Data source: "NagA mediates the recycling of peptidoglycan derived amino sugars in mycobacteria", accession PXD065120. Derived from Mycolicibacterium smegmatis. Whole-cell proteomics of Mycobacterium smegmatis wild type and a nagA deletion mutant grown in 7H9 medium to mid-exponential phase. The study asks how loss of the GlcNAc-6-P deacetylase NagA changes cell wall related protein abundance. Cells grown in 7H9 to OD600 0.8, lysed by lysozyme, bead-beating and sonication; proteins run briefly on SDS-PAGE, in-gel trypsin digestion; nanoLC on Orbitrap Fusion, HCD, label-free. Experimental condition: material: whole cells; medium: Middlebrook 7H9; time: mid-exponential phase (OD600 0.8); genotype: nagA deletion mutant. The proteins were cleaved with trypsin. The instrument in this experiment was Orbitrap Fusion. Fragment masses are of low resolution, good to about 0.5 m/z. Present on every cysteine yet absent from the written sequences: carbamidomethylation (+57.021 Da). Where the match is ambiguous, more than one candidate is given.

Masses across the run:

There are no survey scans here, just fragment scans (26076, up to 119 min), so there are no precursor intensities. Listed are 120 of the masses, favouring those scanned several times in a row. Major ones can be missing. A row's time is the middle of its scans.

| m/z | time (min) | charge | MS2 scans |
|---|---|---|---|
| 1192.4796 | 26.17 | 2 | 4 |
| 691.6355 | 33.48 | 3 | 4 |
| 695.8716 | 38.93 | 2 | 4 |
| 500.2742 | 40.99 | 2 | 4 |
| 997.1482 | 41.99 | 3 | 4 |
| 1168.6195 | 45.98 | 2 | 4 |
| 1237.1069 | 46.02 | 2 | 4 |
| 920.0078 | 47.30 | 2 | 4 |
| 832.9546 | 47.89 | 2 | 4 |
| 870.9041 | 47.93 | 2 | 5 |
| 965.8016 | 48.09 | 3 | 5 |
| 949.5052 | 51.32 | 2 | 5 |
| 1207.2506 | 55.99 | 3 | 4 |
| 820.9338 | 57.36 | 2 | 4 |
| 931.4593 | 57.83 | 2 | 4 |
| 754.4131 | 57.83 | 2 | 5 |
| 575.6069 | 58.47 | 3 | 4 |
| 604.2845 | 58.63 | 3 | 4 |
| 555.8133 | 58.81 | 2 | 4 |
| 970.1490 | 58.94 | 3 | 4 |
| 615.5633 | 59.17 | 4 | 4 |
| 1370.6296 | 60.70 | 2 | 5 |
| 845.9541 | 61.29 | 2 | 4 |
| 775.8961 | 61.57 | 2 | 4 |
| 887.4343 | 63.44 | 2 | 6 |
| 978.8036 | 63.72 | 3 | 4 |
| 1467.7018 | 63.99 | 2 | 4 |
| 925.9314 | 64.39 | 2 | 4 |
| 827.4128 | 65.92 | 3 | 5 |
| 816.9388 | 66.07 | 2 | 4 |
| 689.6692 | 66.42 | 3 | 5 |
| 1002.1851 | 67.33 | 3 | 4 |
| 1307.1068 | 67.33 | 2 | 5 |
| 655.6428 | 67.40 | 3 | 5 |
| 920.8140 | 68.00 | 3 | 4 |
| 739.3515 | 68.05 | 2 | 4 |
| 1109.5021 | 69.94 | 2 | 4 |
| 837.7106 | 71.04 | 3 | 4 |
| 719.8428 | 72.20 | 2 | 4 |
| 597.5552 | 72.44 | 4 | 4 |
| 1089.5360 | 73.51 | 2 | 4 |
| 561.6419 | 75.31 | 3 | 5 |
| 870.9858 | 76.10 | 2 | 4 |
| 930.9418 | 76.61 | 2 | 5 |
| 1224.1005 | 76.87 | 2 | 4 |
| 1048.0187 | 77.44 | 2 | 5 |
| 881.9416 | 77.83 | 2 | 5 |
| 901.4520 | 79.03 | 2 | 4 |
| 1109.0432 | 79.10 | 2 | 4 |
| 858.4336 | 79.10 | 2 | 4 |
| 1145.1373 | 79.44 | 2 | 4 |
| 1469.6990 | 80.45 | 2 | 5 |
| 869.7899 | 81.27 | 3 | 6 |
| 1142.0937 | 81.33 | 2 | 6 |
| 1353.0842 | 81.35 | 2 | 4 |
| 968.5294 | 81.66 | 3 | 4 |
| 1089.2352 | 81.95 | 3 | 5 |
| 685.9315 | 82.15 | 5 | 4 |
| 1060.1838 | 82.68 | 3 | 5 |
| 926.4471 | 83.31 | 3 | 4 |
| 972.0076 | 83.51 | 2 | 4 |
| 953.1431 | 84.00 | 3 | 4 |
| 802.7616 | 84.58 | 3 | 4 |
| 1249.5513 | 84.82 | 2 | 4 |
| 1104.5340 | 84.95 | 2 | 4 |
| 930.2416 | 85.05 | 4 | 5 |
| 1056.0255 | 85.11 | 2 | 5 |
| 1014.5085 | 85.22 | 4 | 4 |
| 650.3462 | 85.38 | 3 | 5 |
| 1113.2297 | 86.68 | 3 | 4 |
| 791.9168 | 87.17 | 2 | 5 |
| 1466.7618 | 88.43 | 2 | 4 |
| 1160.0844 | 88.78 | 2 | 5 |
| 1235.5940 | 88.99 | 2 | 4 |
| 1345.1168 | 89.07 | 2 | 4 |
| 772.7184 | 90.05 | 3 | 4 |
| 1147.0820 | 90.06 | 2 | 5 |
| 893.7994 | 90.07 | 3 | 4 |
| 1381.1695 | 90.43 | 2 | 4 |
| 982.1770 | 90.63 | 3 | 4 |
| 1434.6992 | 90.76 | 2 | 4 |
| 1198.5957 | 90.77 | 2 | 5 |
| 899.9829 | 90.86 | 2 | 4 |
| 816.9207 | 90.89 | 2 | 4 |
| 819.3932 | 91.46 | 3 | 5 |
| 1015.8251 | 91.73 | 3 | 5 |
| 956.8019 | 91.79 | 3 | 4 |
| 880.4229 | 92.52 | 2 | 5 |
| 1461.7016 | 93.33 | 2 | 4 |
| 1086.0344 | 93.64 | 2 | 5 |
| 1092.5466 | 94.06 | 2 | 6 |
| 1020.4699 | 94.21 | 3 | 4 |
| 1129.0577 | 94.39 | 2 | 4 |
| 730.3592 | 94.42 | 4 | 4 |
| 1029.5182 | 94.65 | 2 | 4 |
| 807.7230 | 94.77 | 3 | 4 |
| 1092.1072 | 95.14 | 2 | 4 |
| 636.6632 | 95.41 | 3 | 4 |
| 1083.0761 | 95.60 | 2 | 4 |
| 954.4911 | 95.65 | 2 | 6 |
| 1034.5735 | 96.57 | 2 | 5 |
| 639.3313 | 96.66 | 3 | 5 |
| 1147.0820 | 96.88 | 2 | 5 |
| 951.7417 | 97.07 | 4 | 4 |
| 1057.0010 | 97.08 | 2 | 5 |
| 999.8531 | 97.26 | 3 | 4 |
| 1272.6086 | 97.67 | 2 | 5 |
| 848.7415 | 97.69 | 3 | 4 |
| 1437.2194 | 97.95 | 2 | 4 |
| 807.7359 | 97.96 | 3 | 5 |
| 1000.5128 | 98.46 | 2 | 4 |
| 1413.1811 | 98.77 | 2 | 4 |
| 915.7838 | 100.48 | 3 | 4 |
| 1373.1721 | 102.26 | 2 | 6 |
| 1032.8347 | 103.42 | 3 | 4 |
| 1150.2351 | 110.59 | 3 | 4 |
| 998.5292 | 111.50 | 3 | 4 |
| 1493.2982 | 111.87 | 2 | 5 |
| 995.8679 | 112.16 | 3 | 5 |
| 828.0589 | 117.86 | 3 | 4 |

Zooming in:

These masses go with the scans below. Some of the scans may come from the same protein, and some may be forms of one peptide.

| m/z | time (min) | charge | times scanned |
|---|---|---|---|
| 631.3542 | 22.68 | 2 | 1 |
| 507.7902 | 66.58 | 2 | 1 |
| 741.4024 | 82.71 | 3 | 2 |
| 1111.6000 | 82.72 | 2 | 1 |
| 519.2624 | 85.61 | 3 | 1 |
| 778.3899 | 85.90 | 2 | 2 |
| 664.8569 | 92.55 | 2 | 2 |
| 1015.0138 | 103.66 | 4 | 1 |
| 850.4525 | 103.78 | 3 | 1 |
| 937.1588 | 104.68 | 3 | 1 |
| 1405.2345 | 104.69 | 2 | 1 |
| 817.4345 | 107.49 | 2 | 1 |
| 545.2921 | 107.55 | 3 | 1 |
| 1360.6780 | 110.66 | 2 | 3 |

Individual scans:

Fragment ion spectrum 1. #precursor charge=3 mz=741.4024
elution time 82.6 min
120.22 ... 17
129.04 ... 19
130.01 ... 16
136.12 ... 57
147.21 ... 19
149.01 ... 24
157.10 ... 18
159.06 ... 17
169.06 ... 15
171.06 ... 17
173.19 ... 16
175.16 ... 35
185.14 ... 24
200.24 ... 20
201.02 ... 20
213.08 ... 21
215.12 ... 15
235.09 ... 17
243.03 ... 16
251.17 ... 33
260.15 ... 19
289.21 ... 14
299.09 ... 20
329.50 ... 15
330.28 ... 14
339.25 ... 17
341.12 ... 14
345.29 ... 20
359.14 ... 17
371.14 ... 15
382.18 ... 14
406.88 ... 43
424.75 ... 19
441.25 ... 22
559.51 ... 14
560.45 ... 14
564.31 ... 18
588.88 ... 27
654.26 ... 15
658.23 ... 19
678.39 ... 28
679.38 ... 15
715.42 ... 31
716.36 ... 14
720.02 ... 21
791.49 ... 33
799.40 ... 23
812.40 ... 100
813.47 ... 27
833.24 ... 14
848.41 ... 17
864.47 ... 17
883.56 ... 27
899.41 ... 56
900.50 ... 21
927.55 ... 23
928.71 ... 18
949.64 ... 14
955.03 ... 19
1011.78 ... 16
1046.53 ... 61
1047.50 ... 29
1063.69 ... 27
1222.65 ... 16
Peak annotations: y1 +R (175.16); y3 +GI (345.29); y3 2+ (173.19); y6 +PSE (658.23); y7 +G (715.42); y8 +P (812.40); y8 2+ (406.88); y9 +S (899.41); y10 +F (1046.53); b2 +HL (251.17); b5 +VTI (564.31); b7 +GG (678.39); b8 +I (791.49); b9 +G (848.41); b9 2+ (424.75); b10 +T (949.64); b11 +N (1063.69); b12 2+ +I (588.88); y1-H2O (157.10); immonium F (120.22); b7 isotope (679.38); y8 isotope (813.47); y9 isotope (900.50); y10 isotope (1047.50)
Putative peptide: HLVTIGGIGTNIFSPGPSEGIR
Confidence: 99%
From: Alpha/beta-fold C-C bond hydrolase (MSMEI_2827, I7G7R3)

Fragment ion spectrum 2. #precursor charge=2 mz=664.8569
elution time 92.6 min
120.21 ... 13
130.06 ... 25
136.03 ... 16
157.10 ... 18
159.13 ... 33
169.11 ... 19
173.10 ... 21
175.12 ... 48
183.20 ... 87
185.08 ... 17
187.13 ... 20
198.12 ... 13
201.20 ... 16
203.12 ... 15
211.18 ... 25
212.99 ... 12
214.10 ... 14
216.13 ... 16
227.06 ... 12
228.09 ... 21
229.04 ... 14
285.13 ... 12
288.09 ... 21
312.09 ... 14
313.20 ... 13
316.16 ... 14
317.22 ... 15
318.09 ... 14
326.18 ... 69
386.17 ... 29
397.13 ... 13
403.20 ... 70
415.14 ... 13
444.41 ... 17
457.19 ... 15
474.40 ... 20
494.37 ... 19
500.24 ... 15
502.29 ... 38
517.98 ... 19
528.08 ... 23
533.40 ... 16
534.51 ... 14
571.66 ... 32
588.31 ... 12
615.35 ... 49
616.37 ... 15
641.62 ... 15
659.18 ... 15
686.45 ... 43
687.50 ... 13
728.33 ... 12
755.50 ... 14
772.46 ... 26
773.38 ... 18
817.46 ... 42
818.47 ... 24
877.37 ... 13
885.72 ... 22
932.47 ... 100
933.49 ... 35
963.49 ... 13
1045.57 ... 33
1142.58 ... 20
Peak annotations: y1 +R (175.12); y3 +PM (403.20); y4 +V (502.29); y5 +L (615.35); y6 +A (686.45); y7 +M (817.46); y8 +D (932.47); y9 +L (1045.57); y10 +P (1142.58); y10 2+ (571.66); b2 +VS (187.13); b4 +PL (397.13); y1-H2O (157.10); y2-H2O (288.09); y3-NH3 (386.17); b2-H2O (169.11); a2 (159.13); y5 isotope (616.37); y6 isotope (687.50); y7 isotope (818.47); y8 isotope (933.49)
Putative peptide: VSPLDMALVPMR
Confidence: 99%
From: Alpha/beta-fold C-C bond hydrolase (MSMEI_2827, I7G7R3)

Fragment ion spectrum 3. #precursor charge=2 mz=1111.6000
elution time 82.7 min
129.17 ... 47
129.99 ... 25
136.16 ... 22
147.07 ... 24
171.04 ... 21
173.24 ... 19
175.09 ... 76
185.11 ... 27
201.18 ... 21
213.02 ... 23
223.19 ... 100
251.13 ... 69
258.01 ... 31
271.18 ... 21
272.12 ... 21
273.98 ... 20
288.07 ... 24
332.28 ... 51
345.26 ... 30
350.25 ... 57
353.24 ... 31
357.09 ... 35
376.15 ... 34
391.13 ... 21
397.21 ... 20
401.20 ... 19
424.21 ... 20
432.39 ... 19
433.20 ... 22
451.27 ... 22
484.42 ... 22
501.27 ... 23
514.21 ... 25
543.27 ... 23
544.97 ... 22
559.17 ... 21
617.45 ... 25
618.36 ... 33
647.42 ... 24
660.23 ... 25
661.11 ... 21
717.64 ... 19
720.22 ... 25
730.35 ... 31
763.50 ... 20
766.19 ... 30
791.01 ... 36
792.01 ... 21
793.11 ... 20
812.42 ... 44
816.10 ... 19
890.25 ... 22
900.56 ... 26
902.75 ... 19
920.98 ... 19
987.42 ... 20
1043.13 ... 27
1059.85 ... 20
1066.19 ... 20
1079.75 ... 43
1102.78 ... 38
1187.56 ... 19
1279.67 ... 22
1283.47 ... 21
Same neutral mass as scan 1, in a different charge state and at about the same time. Recurring here: scan 1's b2, y1, y3 and y8.
Peak annotations: y1 +R (175.09); y2 +I (288.07); y3 +G (345.26); y8 (812.42); y21 2+ (1043.13); b2 +HL (251.13); b3 +V (350.25); b4 +T (451.27); y2-NH3 (271.18); y5-H2O (543.27); b3-H2O (332.28); b4-H2O (433.20); a2 (223.19); a8 (763.50); precursor-H2O 2+ (1102.78)
Putative peptide: HLVTIGGIGTNIFSPGPSEGIR
Confidence: 90%
From: Alpha/beta-fold C-C bond hydrolase (MSMEI_2827, I7G7R3)

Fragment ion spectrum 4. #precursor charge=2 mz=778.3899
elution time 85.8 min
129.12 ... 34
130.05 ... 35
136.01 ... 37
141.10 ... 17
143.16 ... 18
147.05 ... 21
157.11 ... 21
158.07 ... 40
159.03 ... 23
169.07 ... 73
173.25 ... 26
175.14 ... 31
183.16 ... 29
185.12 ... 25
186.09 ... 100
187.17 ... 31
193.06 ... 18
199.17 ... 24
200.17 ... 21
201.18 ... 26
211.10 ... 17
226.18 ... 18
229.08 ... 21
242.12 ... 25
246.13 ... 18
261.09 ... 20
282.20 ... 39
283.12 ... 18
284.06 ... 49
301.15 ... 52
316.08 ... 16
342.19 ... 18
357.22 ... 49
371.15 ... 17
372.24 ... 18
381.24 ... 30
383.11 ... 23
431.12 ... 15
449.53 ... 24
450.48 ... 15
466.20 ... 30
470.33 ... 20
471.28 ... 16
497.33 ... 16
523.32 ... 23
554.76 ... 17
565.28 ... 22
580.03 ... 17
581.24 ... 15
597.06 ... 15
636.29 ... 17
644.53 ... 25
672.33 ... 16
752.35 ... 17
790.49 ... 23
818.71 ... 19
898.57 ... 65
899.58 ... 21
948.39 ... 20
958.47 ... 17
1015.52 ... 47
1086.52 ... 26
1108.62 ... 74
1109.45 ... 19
Peak annotations: y1 +K (147.05); y7 (898.57); y9 +PL (1108.62); b2 +NA (186.09); b3 +D (301.15); y1-H2O (129.12); b2-NH3 (169.07); b4-NH3 (431.12); a2 (158.07); b3-NH3 or y2 (284.06); y7 isotope (899.58); y9 isotope (1109.45)
Putative peptide: NADFPLPWSIMHK
Confidence: 99%
From: Alpha/beta-fold C-C bond hydrolase (MSMEI_2827, I7G7R3)

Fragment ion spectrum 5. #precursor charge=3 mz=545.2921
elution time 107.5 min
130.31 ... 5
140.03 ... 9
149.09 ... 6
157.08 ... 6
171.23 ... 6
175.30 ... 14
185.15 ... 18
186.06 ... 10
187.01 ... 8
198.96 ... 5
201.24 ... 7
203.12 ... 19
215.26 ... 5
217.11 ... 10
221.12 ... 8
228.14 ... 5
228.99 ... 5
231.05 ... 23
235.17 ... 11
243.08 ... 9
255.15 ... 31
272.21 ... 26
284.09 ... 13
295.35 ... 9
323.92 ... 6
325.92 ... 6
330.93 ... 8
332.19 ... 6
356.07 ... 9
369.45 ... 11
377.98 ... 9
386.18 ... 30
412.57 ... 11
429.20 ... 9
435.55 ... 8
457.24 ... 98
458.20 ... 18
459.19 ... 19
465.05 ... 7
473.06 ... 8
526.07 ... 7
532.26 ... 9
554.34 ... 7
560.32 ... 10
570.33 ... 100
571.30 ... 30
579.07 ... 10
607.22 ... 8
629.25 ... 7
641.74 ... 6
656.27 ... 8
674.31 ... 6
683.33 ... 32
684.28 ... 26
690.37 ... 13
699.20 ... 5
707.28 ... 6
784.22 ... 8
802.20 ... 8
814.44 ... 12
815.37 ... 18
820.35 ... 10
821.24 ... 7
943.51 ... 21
Peak annotations: y2 +PR (272.21); y3 +N (386.18); y4 +A (457.24); y5 +I (570.33); y6 +L (683.33); y7 +M (814.44); y8 +E (943.51); b2 +TE (231.05); b4 +FS (465.05); b7 +LLE (820.35); y1-H2O (157.08); y2-NH3 (255.15); b5-H2O (560.32); a2 (203.12); y4 isotope (458.20); y5 isotope (571.30); b7 isotope (821.24)
Putative peptide: TEFSLLEMLIANPR
Confidence: 99%
From: Response regulator MprA (mprA, A0R3I8)

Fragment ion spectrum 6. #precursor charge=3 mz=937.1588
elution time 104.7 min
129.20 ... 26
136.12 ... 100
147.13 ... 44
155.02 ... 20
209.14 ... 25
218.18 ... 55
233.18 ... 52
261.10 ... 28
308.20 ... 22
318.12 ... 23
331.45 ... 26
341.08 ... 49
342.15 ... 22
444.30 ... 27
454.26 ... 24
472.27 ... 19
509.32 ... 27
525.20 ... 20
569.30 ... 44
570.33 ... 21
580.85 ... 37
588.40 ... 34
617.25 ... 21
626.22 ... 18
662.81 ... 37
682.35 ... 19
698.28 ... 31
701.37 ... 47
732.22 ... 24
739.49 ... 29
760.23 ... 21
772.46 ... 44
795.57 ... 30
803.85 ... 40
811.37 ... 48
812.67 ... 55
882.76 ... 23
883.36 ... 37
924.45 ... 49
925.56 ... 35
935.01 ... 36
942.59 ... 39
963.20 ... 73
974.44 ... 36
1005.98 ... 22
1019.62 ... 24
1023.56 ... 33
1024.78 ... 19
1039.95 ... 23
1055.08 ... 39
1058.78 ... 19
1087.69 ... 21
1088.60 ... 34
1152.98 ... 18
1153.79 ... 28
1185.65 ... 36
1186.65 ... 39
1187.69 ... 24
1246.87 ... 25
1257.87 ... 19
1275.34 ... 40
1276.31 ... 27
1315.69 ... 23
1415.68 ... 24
Peak annotations: y1 +K (147.13); y2 +A (218.18); y4 +LL (444.30); y6 +GS (588.40); y7 +L (701.37); y8 +A (772.46); y10 +GI (942.59); y10 2+ (472.27); y13 +GAD (1185.65); y15 +TE (1415.68); y21 2+ (1039.95); y23 2+ +LD (1153.79); y25 2+ +GE (1246.87); y26 2+ +G (1275.34); y27 3+ +P (882.76); b2 +YP (261.10); b3 +G (318.12); b6 +GEL (617.25); b7 +D (732.22); b9 +LE (974.44); b11 +IV (1186.65); b12 2+ +H (662.81); b19 2+ (963.20); b20 2+ +I (1019.62); b21 2+ +A (1055.08); y1-H2O (129.20); b14-H2O 2+ (739.49); a2 (233.18); y17 2+ or y24 3+ (812.67); immonium Y (136.12); b11 isotope (1187.69)
Putative peptide: YPGGELDLEIVHATEGADGIALGSLLAK
Confidence: 99%
From: Citrate synthase (gltA, A0R417)

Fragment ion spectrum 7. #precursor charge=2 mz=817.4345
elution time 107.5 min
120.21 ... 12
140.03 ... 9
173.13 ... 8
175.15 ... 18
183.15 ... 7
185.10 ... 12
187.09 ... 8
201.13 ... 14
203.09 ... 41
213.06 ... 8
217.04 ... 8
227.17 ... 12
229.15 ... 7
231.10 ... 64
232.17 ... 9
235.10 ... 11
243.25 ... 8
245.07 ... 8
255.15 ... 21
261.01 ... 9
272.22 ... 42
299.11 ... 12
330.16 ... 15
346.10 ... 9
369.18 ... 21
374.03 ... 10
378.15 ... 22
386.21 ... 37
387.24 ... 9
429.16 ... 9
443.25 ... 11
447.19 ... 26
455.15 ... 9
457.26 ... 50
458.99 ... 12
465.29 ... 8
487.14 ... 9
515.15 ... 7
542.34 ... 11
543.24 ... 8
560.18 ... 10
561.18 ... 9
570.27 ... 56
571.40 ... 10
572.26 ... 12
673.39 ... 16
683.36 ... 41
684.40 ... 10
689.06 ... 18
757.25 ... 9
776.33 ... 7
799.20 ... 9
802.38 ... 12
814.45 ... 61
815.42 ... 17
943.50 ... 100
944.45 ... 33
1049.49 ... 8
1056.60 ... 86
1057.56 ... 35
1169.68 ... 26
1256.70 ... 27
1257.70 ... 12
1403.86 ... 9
Same neutral mass as scan 5, in a different charge state and at about the same time. The peaks in common include scan 5's b4, y2, y3, y4, y5, y6, y7 and y8.
Peak annotations: y1 +R (175.15); y2 +P (272.22); y3 +N (386.21); y4 +A (457.26); y5 +I (570.27); y6 +L (683.36); y7 +M (814.45); y8 +E (943.50); y9 +L (1056.60); y10 +L (1169.68); y11 +S (1256.70); y12 +F (1403.86); b2 +TE (231.10); b3 +F (378.15); b4 +S (465.29); y2-NH3 (255.15); y3-NH3 (369.18); b2-H2O (213.06); b4-H2O (447.19); b5-H2O (560.18); b6-H2O (673.39); b7-H2O (802.38); a2 (203.09); immonium F (120.21); y3 isotope (387.24); y5 isotope (571.40); y6 isotope (684.40); y7 isotope (815.42); y8 isotope (944.45); y9 isotope (1057.56); y11 isotope (1257.70)
Putative peptide: TEFSLLEMLIANPR
Confidence: 99%
From: Response regulator MprA (mprA, A0R3I8)

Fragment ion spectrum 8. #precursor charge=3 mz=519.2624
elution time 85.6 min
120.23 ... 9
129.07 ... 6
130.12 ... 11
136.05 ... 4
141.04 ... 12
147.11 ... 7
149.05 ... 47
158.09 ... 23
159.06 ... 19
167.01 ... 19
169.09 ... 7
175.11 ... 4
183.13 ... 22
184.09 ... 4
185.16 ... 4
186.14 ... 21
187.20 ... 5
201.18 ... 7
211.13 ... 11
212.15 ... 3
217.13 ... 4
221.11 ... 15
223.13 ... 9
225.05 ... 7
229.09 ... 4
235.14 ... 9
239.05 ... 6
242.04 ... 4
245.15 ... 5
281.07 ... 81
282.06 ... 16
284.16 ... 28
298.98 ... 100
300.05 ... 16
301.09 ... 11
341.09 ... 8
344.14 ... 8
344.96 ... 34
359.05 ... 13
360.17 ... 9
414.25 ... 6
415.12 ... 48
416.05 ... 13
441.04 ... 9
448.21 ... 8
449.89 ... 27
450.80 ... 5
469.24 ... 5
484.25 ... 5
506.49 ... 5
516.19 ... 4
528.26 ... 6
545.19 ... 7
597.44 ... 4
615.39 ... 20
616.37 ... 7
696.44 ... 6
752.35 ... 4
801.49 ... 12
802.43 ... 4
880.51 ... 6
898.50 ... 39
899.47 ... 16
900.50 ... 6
Same neutral mass as scan 4, in a different charge state and at about the same time. Shared peaks include that scan's b2, y1 and y7.
Peak annotations: y1 +K (147.11); y2 +H (284.16); y3 +M (415.12); y5 +SI (615.39); y6 +W (801.49); y7 +P (898.50); y7 2+ (449.89); b2 +NA (186.14); b4 +DF (448.21); b5 +P (545.19); y1-NH3 (130.12); y5-H2O (597.44); y7-H2O (880.51); b2-NH3 (169.09); a2 (158.09); immonium F (120.23); y3 isotope (416.05); y5 isotope (616.37); y6 isotope (802.43); y7 isotope (899.47)
Putative peptide: NADFPLPWSIMHK
Confidence: 99%
From: Alpha/beta-fold C-C bond hydrolase (MSMEI_2827, I7G7R3)

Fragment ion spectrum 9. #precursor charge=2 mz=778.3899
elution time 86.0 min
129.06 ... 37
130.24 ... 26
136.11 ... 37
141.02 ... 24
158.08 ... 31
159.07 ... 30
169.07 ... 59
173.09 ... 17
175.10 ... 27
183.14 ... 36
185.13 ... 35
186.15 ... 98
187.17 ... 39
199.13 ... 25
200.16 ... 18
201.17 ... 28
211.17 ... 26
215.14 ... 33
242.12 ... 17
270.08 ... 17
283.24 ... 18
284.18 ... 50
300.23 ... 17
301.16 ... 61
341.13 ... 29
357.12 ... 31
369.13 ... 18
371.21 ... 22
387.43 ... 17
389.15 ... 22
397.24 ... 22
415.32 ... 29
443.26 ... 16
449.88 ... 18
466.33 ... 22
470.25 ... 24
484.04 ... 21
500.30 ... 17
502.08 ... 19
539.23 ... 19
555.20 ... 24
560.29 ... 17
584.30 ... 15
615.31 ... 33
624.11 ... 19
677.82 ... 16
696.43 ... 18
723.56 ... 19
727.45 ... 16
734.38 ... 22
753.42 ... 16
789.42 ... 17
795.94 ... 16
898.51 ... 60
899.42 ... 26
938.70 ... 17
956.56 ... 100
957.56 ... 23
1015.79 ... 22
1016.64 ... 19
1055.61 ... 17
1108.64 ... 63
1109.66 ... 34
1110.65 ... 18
The same precursor as scan 4 and at about the same time. The peaks in common include that scan's b2, b3, y7 and y9.
Peak annotations: y2 +HK (284.18); y3 +M (415.32); y5 +SI (615.31); y7 +PW (898.51); y7 2+ (449.88); y9 +PL (1108.64); b2 +NA (186.15); b3 +D (301.16); y1-H2O (129.06); y3-H2O (397.24); b2-NH3 (169.07); a2 (158.08); a7 (727.45); y7 isotope (899.42); y9 isotope (1109.66)
Putative peptide: NADFPLPWSIMHK
Confidence: 99%
From: Alpha/beta-fold C-C bond hydrolase (MSMEI_2827, I7G7R3)

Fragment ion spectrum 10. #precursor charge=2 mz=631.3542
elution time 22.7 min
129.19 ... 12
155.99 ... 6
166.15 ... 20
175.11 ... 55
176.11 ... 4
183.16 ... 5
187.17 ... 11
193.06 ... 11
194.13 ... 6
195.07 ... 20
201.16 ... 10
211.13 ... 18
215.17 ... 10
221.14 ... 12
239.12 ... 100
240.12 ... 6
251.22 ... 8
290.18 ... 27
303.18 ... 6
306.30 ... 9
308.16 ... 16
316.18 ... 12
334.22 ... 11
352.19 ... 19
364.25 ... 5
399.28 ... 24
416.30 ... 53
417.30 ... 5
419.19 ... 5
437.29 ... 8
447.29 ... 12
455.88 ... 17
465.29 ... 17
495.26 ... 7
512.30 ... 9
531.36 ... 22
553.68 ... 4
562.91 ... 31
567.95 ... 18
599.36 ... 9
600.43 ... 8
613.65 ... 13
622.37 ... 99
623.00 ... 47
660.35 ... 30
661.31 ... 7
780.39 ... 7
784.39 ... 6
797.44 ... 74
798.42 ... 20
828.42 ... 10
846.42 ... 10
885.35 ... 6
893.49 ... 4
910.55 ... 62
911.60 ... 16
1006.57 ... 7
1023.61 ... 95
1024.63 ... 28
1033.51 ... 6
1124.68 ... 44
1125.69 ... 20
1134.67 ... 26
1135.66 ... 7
Peak annotations: y1 +R (175.11); y2 +K (303.18); y3 +L (416.30); y4 +D (531.36); y5 +E (660.35); y6 +H (797.44); y7 +L (910.55); y7 2+ (455.88); y8 +L (1023.61); y8 2+ (512.30); y9 +T (1124.68); y9 2+ (562.91); b2 +HT (239.12); b3 +L (352.19); b4 +L (465.29); b7 +HED (846.42); y6-NH3 (780.39); y7-NH3 (893.49); y8-NH3 (1006.57); b2-H2O (221.14); b3-H2O (334.22); b4-H2O (447.29); b7-H2O (828.42); a2 (211.13); a4 (437.29); y3-NH3 or y6 2+ (399.28); precursor-H2O 2+ (622.37); y3 isotope (417.30); y5 isotope (661.31); y6 isotope (798.42); y7 isotope (911.60); y8 isotope (1024.63); y9 isotope (1125.69)
Putative peptide: HTLLHEDLKR
Confidence: 99%
From: Citrate synthase (gltA, A0R417)

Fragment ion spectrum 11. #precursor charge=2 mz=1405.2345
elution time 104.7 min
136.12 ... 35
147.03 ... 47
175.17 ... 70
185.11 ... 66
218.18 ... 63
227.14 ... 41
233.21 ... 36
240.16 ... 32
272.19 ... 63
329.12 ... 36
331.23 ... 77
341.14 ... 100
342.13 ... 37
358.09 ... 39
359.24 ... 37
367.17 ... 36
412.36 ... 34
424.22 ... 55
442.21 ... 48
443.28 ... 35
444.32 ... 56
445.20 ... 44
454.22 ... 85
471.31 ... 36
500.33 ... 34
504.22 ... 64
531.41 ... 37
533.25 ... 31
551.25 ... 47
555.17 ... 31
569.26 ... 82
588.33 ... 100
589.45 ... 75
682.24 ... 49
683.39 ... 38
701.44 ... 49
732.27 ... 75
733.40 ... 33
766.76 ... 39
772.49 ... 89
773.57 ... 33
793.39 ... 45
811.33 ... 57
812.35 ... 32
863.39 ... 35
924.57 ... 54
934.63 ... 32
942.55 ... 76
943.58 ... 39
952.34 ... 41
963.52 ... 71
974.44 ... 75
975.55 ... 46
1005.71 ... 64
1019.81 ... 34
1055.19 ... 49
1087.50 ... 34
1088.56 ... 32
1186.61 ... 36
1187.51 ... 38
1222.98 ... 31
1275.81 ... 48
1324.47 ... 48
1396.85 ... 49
The same neutral mass as scan 6, in a different charge state and at about the same time. Shared peaks include that scan's b11, y1, y2, y4, y6, y7, y8 and y10.
Peak annotations: y1 +K (147.03); y2 +A (218.18); y3 +L (331.23); y4 +L (444.32); y5 +S (531.41); y6 +G (588.33); y7 +L (701.44); y8 +A (772.49); y10 +GI (942.55); b5 (504.22); b7 +LD (732.27); b9 +LE (974.44); b10 +I (1087.50); b11 +V (1186.61); a2 (233.21); b7 isotope (733.40); y8 isotope (773.57); y10 isotope (943.58); b9 isotope (975.55)
Putative peptide: YPGGELDLEIVHATEGADGIALGSLLAK
Confidence: 98%
From: Citrate synthase (gltA, A0R417)

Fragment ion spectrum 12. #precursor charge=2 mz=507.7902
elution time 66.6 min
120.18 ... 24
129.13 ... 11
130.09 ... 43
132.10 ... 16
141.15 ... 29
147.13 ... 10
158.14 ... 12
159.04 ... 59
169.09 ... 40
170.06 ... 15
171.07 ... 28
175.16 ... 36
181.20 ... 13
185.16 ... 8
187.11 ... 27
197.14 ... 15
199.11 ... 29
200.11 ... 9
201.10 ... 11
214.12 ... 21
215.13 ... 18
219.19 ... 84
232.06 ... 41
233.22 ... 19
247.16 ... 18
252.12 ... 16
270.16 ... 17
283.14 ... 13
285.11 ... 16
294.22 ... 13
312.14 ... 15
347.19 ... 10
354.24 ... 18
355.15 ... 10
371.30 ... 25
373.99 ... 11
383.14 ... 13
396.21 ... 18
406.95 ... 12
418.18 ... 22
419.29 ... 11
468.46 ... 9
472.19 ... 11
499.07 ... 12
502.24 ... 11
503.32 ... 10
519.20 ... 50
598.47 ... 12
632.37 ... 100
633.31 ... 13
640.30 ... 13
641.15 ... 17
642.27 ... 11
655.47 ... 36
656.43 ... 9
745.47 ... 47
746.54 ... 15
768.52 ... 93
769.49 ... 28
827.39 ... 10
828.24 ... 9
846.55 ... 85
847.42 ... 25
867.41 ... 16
Peak annotations: y1 +R (175.16); y2 +G (232.06); y3 +W (418.18); y4 +T (519.20); y5 +L (632.37); y6 +L (745.47); y7 +T (846.55); b2 +AP (169.09); b3 +T (270.16); b4 +L (383.14); y1-NH3 (158.14); y2-H2O (214.12); y4-NH3 (502.24); b3-H2O (252.12); a2 (141.15); precursor-H2O 2+ (499.07); immonium W (159.04); y5 isotope (633.31); y6 isotope (746.54); y7 isotope (847.42)
Putative peptide: APTLLTWGR
Confidence: 99%
From: Alpha/beta-fold C-C bond hydrolase (MSMEI_2827, I7G7R3)

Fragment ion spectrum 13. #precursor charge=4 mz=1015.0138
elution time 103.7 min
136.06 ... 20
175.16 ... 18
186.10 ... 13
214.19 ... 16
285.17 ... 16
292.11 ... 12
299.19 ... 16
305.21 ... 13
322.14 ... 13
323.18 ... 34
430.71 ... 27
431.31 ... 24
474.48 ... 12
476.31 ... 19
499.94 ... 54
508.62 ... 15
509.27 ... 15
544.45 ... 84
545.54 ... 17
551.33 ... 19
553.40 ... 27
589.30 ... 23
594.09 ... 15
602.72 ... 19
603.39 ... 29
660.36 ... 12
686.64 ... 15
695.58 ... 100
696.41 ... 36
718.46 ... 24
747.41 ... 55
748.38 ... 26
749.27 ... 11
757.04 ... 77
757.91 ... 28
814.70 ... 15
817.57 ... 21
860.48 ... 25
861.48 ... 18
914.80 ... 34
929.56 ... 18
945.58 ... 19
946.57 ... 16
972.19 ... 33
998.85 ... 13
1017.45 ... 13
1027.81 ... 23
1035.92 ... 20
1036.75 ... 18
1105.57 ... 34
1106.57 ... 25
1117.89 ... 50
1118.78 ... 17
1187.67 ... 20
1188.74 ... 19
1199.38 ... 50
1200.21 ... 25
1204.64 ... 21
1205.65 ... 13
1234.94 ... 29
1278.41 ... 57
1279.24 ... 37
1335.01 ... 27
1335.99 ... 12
Peak annotations: y1 +R (175.16); y4 +STI (476.31); y5 +L (589.30); y6 +E (718.46); y7 +V (817.57); y8 +Q (945.58); y10 +NK (1187.67); y13 2+ +PLD (757.04); y14 2+ +D (814.70); y16 2+ +SL (914.80); y17 2+ +D (972.19); y19 2+ +YQ (1117.89); y20 2+ +Y (1199.38); y21 2+ +A (1234.94); y22 2+ +S (1278.41); y23 2+ +L (1335.01); b2 +NA (186.10); b3 +H (323.18); b5 +PM (551.33); b7 +PV (747.41); b8 +L (860.48); b8 2+ (430.71); b9 2+ +S (474.48); b11 +SA (1105.57); b11 2+ (553.40); b12 +V (1204.64); b14 2+ +NA (695.58); b3-H2O (305.21); b9-H2O (929.56); b10-NH3 (1017.45); immonium Y (136.06); b7 isotope (748.38); b8 isotope (861.48); b11 isotope (1106.57); y10 isotope (1188.74); b12 isotope (1205.65)
Putative peptide: NAHPMPVLSSAVNALSAYYQDSLDPLDNKQVELSTIR
Confidence: 99%
From: Citrate synthase (gltA, A0R417)

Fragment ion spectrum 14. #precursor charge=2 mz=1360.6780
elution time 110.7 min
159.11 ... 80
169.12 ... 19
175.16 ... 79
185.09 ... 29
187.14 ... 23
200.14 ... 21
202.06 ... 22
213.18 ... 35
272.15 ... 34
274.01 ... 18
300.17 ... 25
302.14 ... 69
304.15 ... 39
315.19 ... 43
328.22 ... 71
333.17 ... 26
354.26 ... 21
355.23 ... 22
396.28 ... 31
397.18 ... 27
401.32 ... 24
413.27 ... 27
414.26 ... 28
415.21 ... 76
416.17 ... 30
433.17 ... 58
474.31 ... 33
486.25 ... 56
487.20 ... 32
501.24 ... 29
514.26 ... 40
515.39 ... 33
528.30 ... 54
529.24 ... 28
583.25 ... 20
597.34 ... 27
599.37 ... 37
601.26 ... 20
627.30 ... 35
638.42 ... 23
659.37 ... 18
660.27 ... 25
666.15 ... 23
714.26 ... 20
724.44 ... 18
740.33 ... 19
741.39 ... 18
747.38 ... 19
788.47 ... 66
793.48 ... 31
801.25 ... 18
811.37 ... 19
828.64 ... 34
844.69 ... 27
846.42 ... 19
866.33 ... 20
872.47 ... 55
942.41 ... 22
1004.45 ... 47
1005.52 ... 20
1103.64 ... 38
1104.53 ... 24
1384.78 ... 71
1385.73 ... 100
Peak annotations: y1 +R (175.16); y2 +E (304.15); y3 +E (433.17); y5 +LI (659.37); y6 +E (788.47); y8 +TD (1004.45); y9 +V (1103.64); y12 +PAL (1384.78); b2 +LV (213.18); b3 +D (328.22); b4 +W (514.26); b5 +L (627.30); b6 +N (741.39); b6-NH3 (724.44); b7-NH3 (811.37); b8-NH3 (942.41); a2 (185.09); a3 (300.17); a4 (486.25); a5 (599.37); immonium W (159.11); y8 isotope (1005.52); y9 isotope (1104.53)
Putative peptide: LVDWLNSMVYDPALVTDELIEER
Confidence: 99%
From: Alpha/beta-fold C-C bond hydrolase (MSMEI_2827, I7G7R3)

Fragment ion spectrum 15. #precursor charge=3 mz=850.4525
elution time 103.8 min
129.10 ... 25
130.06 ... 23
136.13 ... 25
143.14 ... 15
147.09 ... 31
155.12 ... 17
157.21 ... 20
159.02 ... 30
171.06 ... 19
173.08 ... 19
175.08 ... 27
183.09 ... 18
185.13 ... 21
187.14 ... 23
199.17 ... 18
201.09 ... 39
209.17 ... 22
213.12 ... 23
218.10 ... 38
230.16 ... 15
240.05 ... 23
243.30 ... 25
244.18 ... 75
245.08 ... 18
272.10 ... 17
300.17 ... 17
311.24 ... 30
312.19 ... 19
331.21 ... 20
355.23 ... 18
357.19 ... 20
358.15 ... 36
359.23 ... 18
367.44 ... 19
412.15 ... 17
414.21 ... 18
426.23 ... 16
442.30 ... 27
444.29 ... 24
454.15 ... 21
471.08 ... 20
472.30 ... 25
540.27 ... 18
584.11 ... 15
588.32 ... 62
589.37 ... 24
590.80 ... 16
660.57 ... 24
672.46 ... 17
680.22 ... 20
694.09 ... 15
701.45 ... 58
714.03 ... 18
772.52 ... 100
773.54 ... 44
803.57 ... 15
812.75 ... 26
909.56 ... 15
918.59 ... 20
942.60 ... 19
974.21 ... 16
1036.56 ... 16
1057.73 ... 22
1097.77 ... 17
Compared with scan 11, the neutral mass is about 260.12 Da lighter. Shared peaks include scan 11's y1, y2, y3, y4, y6, y7, y8 and y10. Moved by the same mass: that scan's b5 to 244.18 (b3 here).
Peak annotations: y1 +K (147.09); y2 +A (218.10); y3 +L (331.21); y4 +L (444.29); y6 +GS (588.32); y7 +L (701.45); y8 +A (772.52); y10 +GI (942.60); y11 +D (1057.73); y19 2+ (918.59); b3 +GGE (244.18); b4 +L (357.19); y1-H2O (129.10); y2-NH3 (201.09); b5-H2O (454.15); b5 or y10 2+ (472.30); y17 2+ or y24 3+ (812.75); y6 isotope (589.37); y8 isotope (773.54)
Putative peptide: GGELDLEIVHATEGADGIALGSLLAK
Confidence: 99%
From: Citrate synthase (gltA, A0R417)

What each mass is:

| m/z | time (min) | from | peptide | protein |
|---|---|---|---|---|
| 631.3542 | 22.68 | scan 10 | HTLLHEDLKR | gltA |
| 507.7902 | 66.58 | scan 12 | APTLLTWGR | Alpha/beta-fold C-C bond hydrolase (I7G7R3) |
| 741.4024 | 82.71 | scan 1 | HLVTIGGIGTNIFSPGPSEGIR | Alpha/beta-fold C-C bond hydrolase (I7G7R3) |
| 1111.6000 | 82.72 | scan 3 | HLVTIGGIGTNIFSPGPSEGIR | Alpha/beta-fold C-C bond hydrolase (I7G7R3) |
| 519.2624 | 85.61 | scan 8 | NADFPLPWSIMHK | Alpha/beta-fold C-C bond hydrolase (I7G7R3) |
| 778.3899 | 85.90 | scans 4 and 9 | NADFPLPWSIMHK | Alpha/beta-fold C-C bond hydrolase (I7G7R3) |
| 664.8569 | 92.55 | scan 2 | VSPLDMALVPMR | Alpha/beta-fold C-C bond hydrolase (I7G7R3) |
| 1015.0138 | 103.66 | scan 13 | NAHPMPVLSSAVNALSAYYQDSLDPLDNKQVELSTIR | gltA |
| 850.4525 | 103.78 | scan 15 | GGELDLEIVHATEGADGIALGSLLAK | gltA |
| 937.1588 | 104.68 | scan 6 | YPGGELDLEIVHATEGADGIALGSLLAK | gltA |
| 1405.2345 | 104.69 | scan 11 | YPGGELDLEIVHATEGADGIALGSLLAK | gltA |
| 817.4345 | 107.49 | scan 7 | TEFSLLEMLIANPR | mprA |
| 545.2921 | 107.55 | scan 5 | TEFSLLEMLIANPR | mprA |
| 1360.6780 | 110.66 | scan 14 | LVDWLNSMVYDPALVTDELIEER | Alpha/beta-fold C-C bond hydrolase (I7G7R3) |

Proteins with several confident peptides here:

- Scans 1, 2, 3, 4, 8, 9, 12 and 14: 5 peptides of Alpha/beta-fold C-C bond hydrolase (MSMEI_2827, I7G7R3). These scans cover residues 135-156, 170-192, 223-235, 238-246 and 250-261 of its 298 residues.
- Scans 6, 10, 11, 13 and 15: 4 peptides of Citrate synthase (gltA, A0R417). These scans cover residues 16-43, 117-126 and 134-170 of its 434 residues.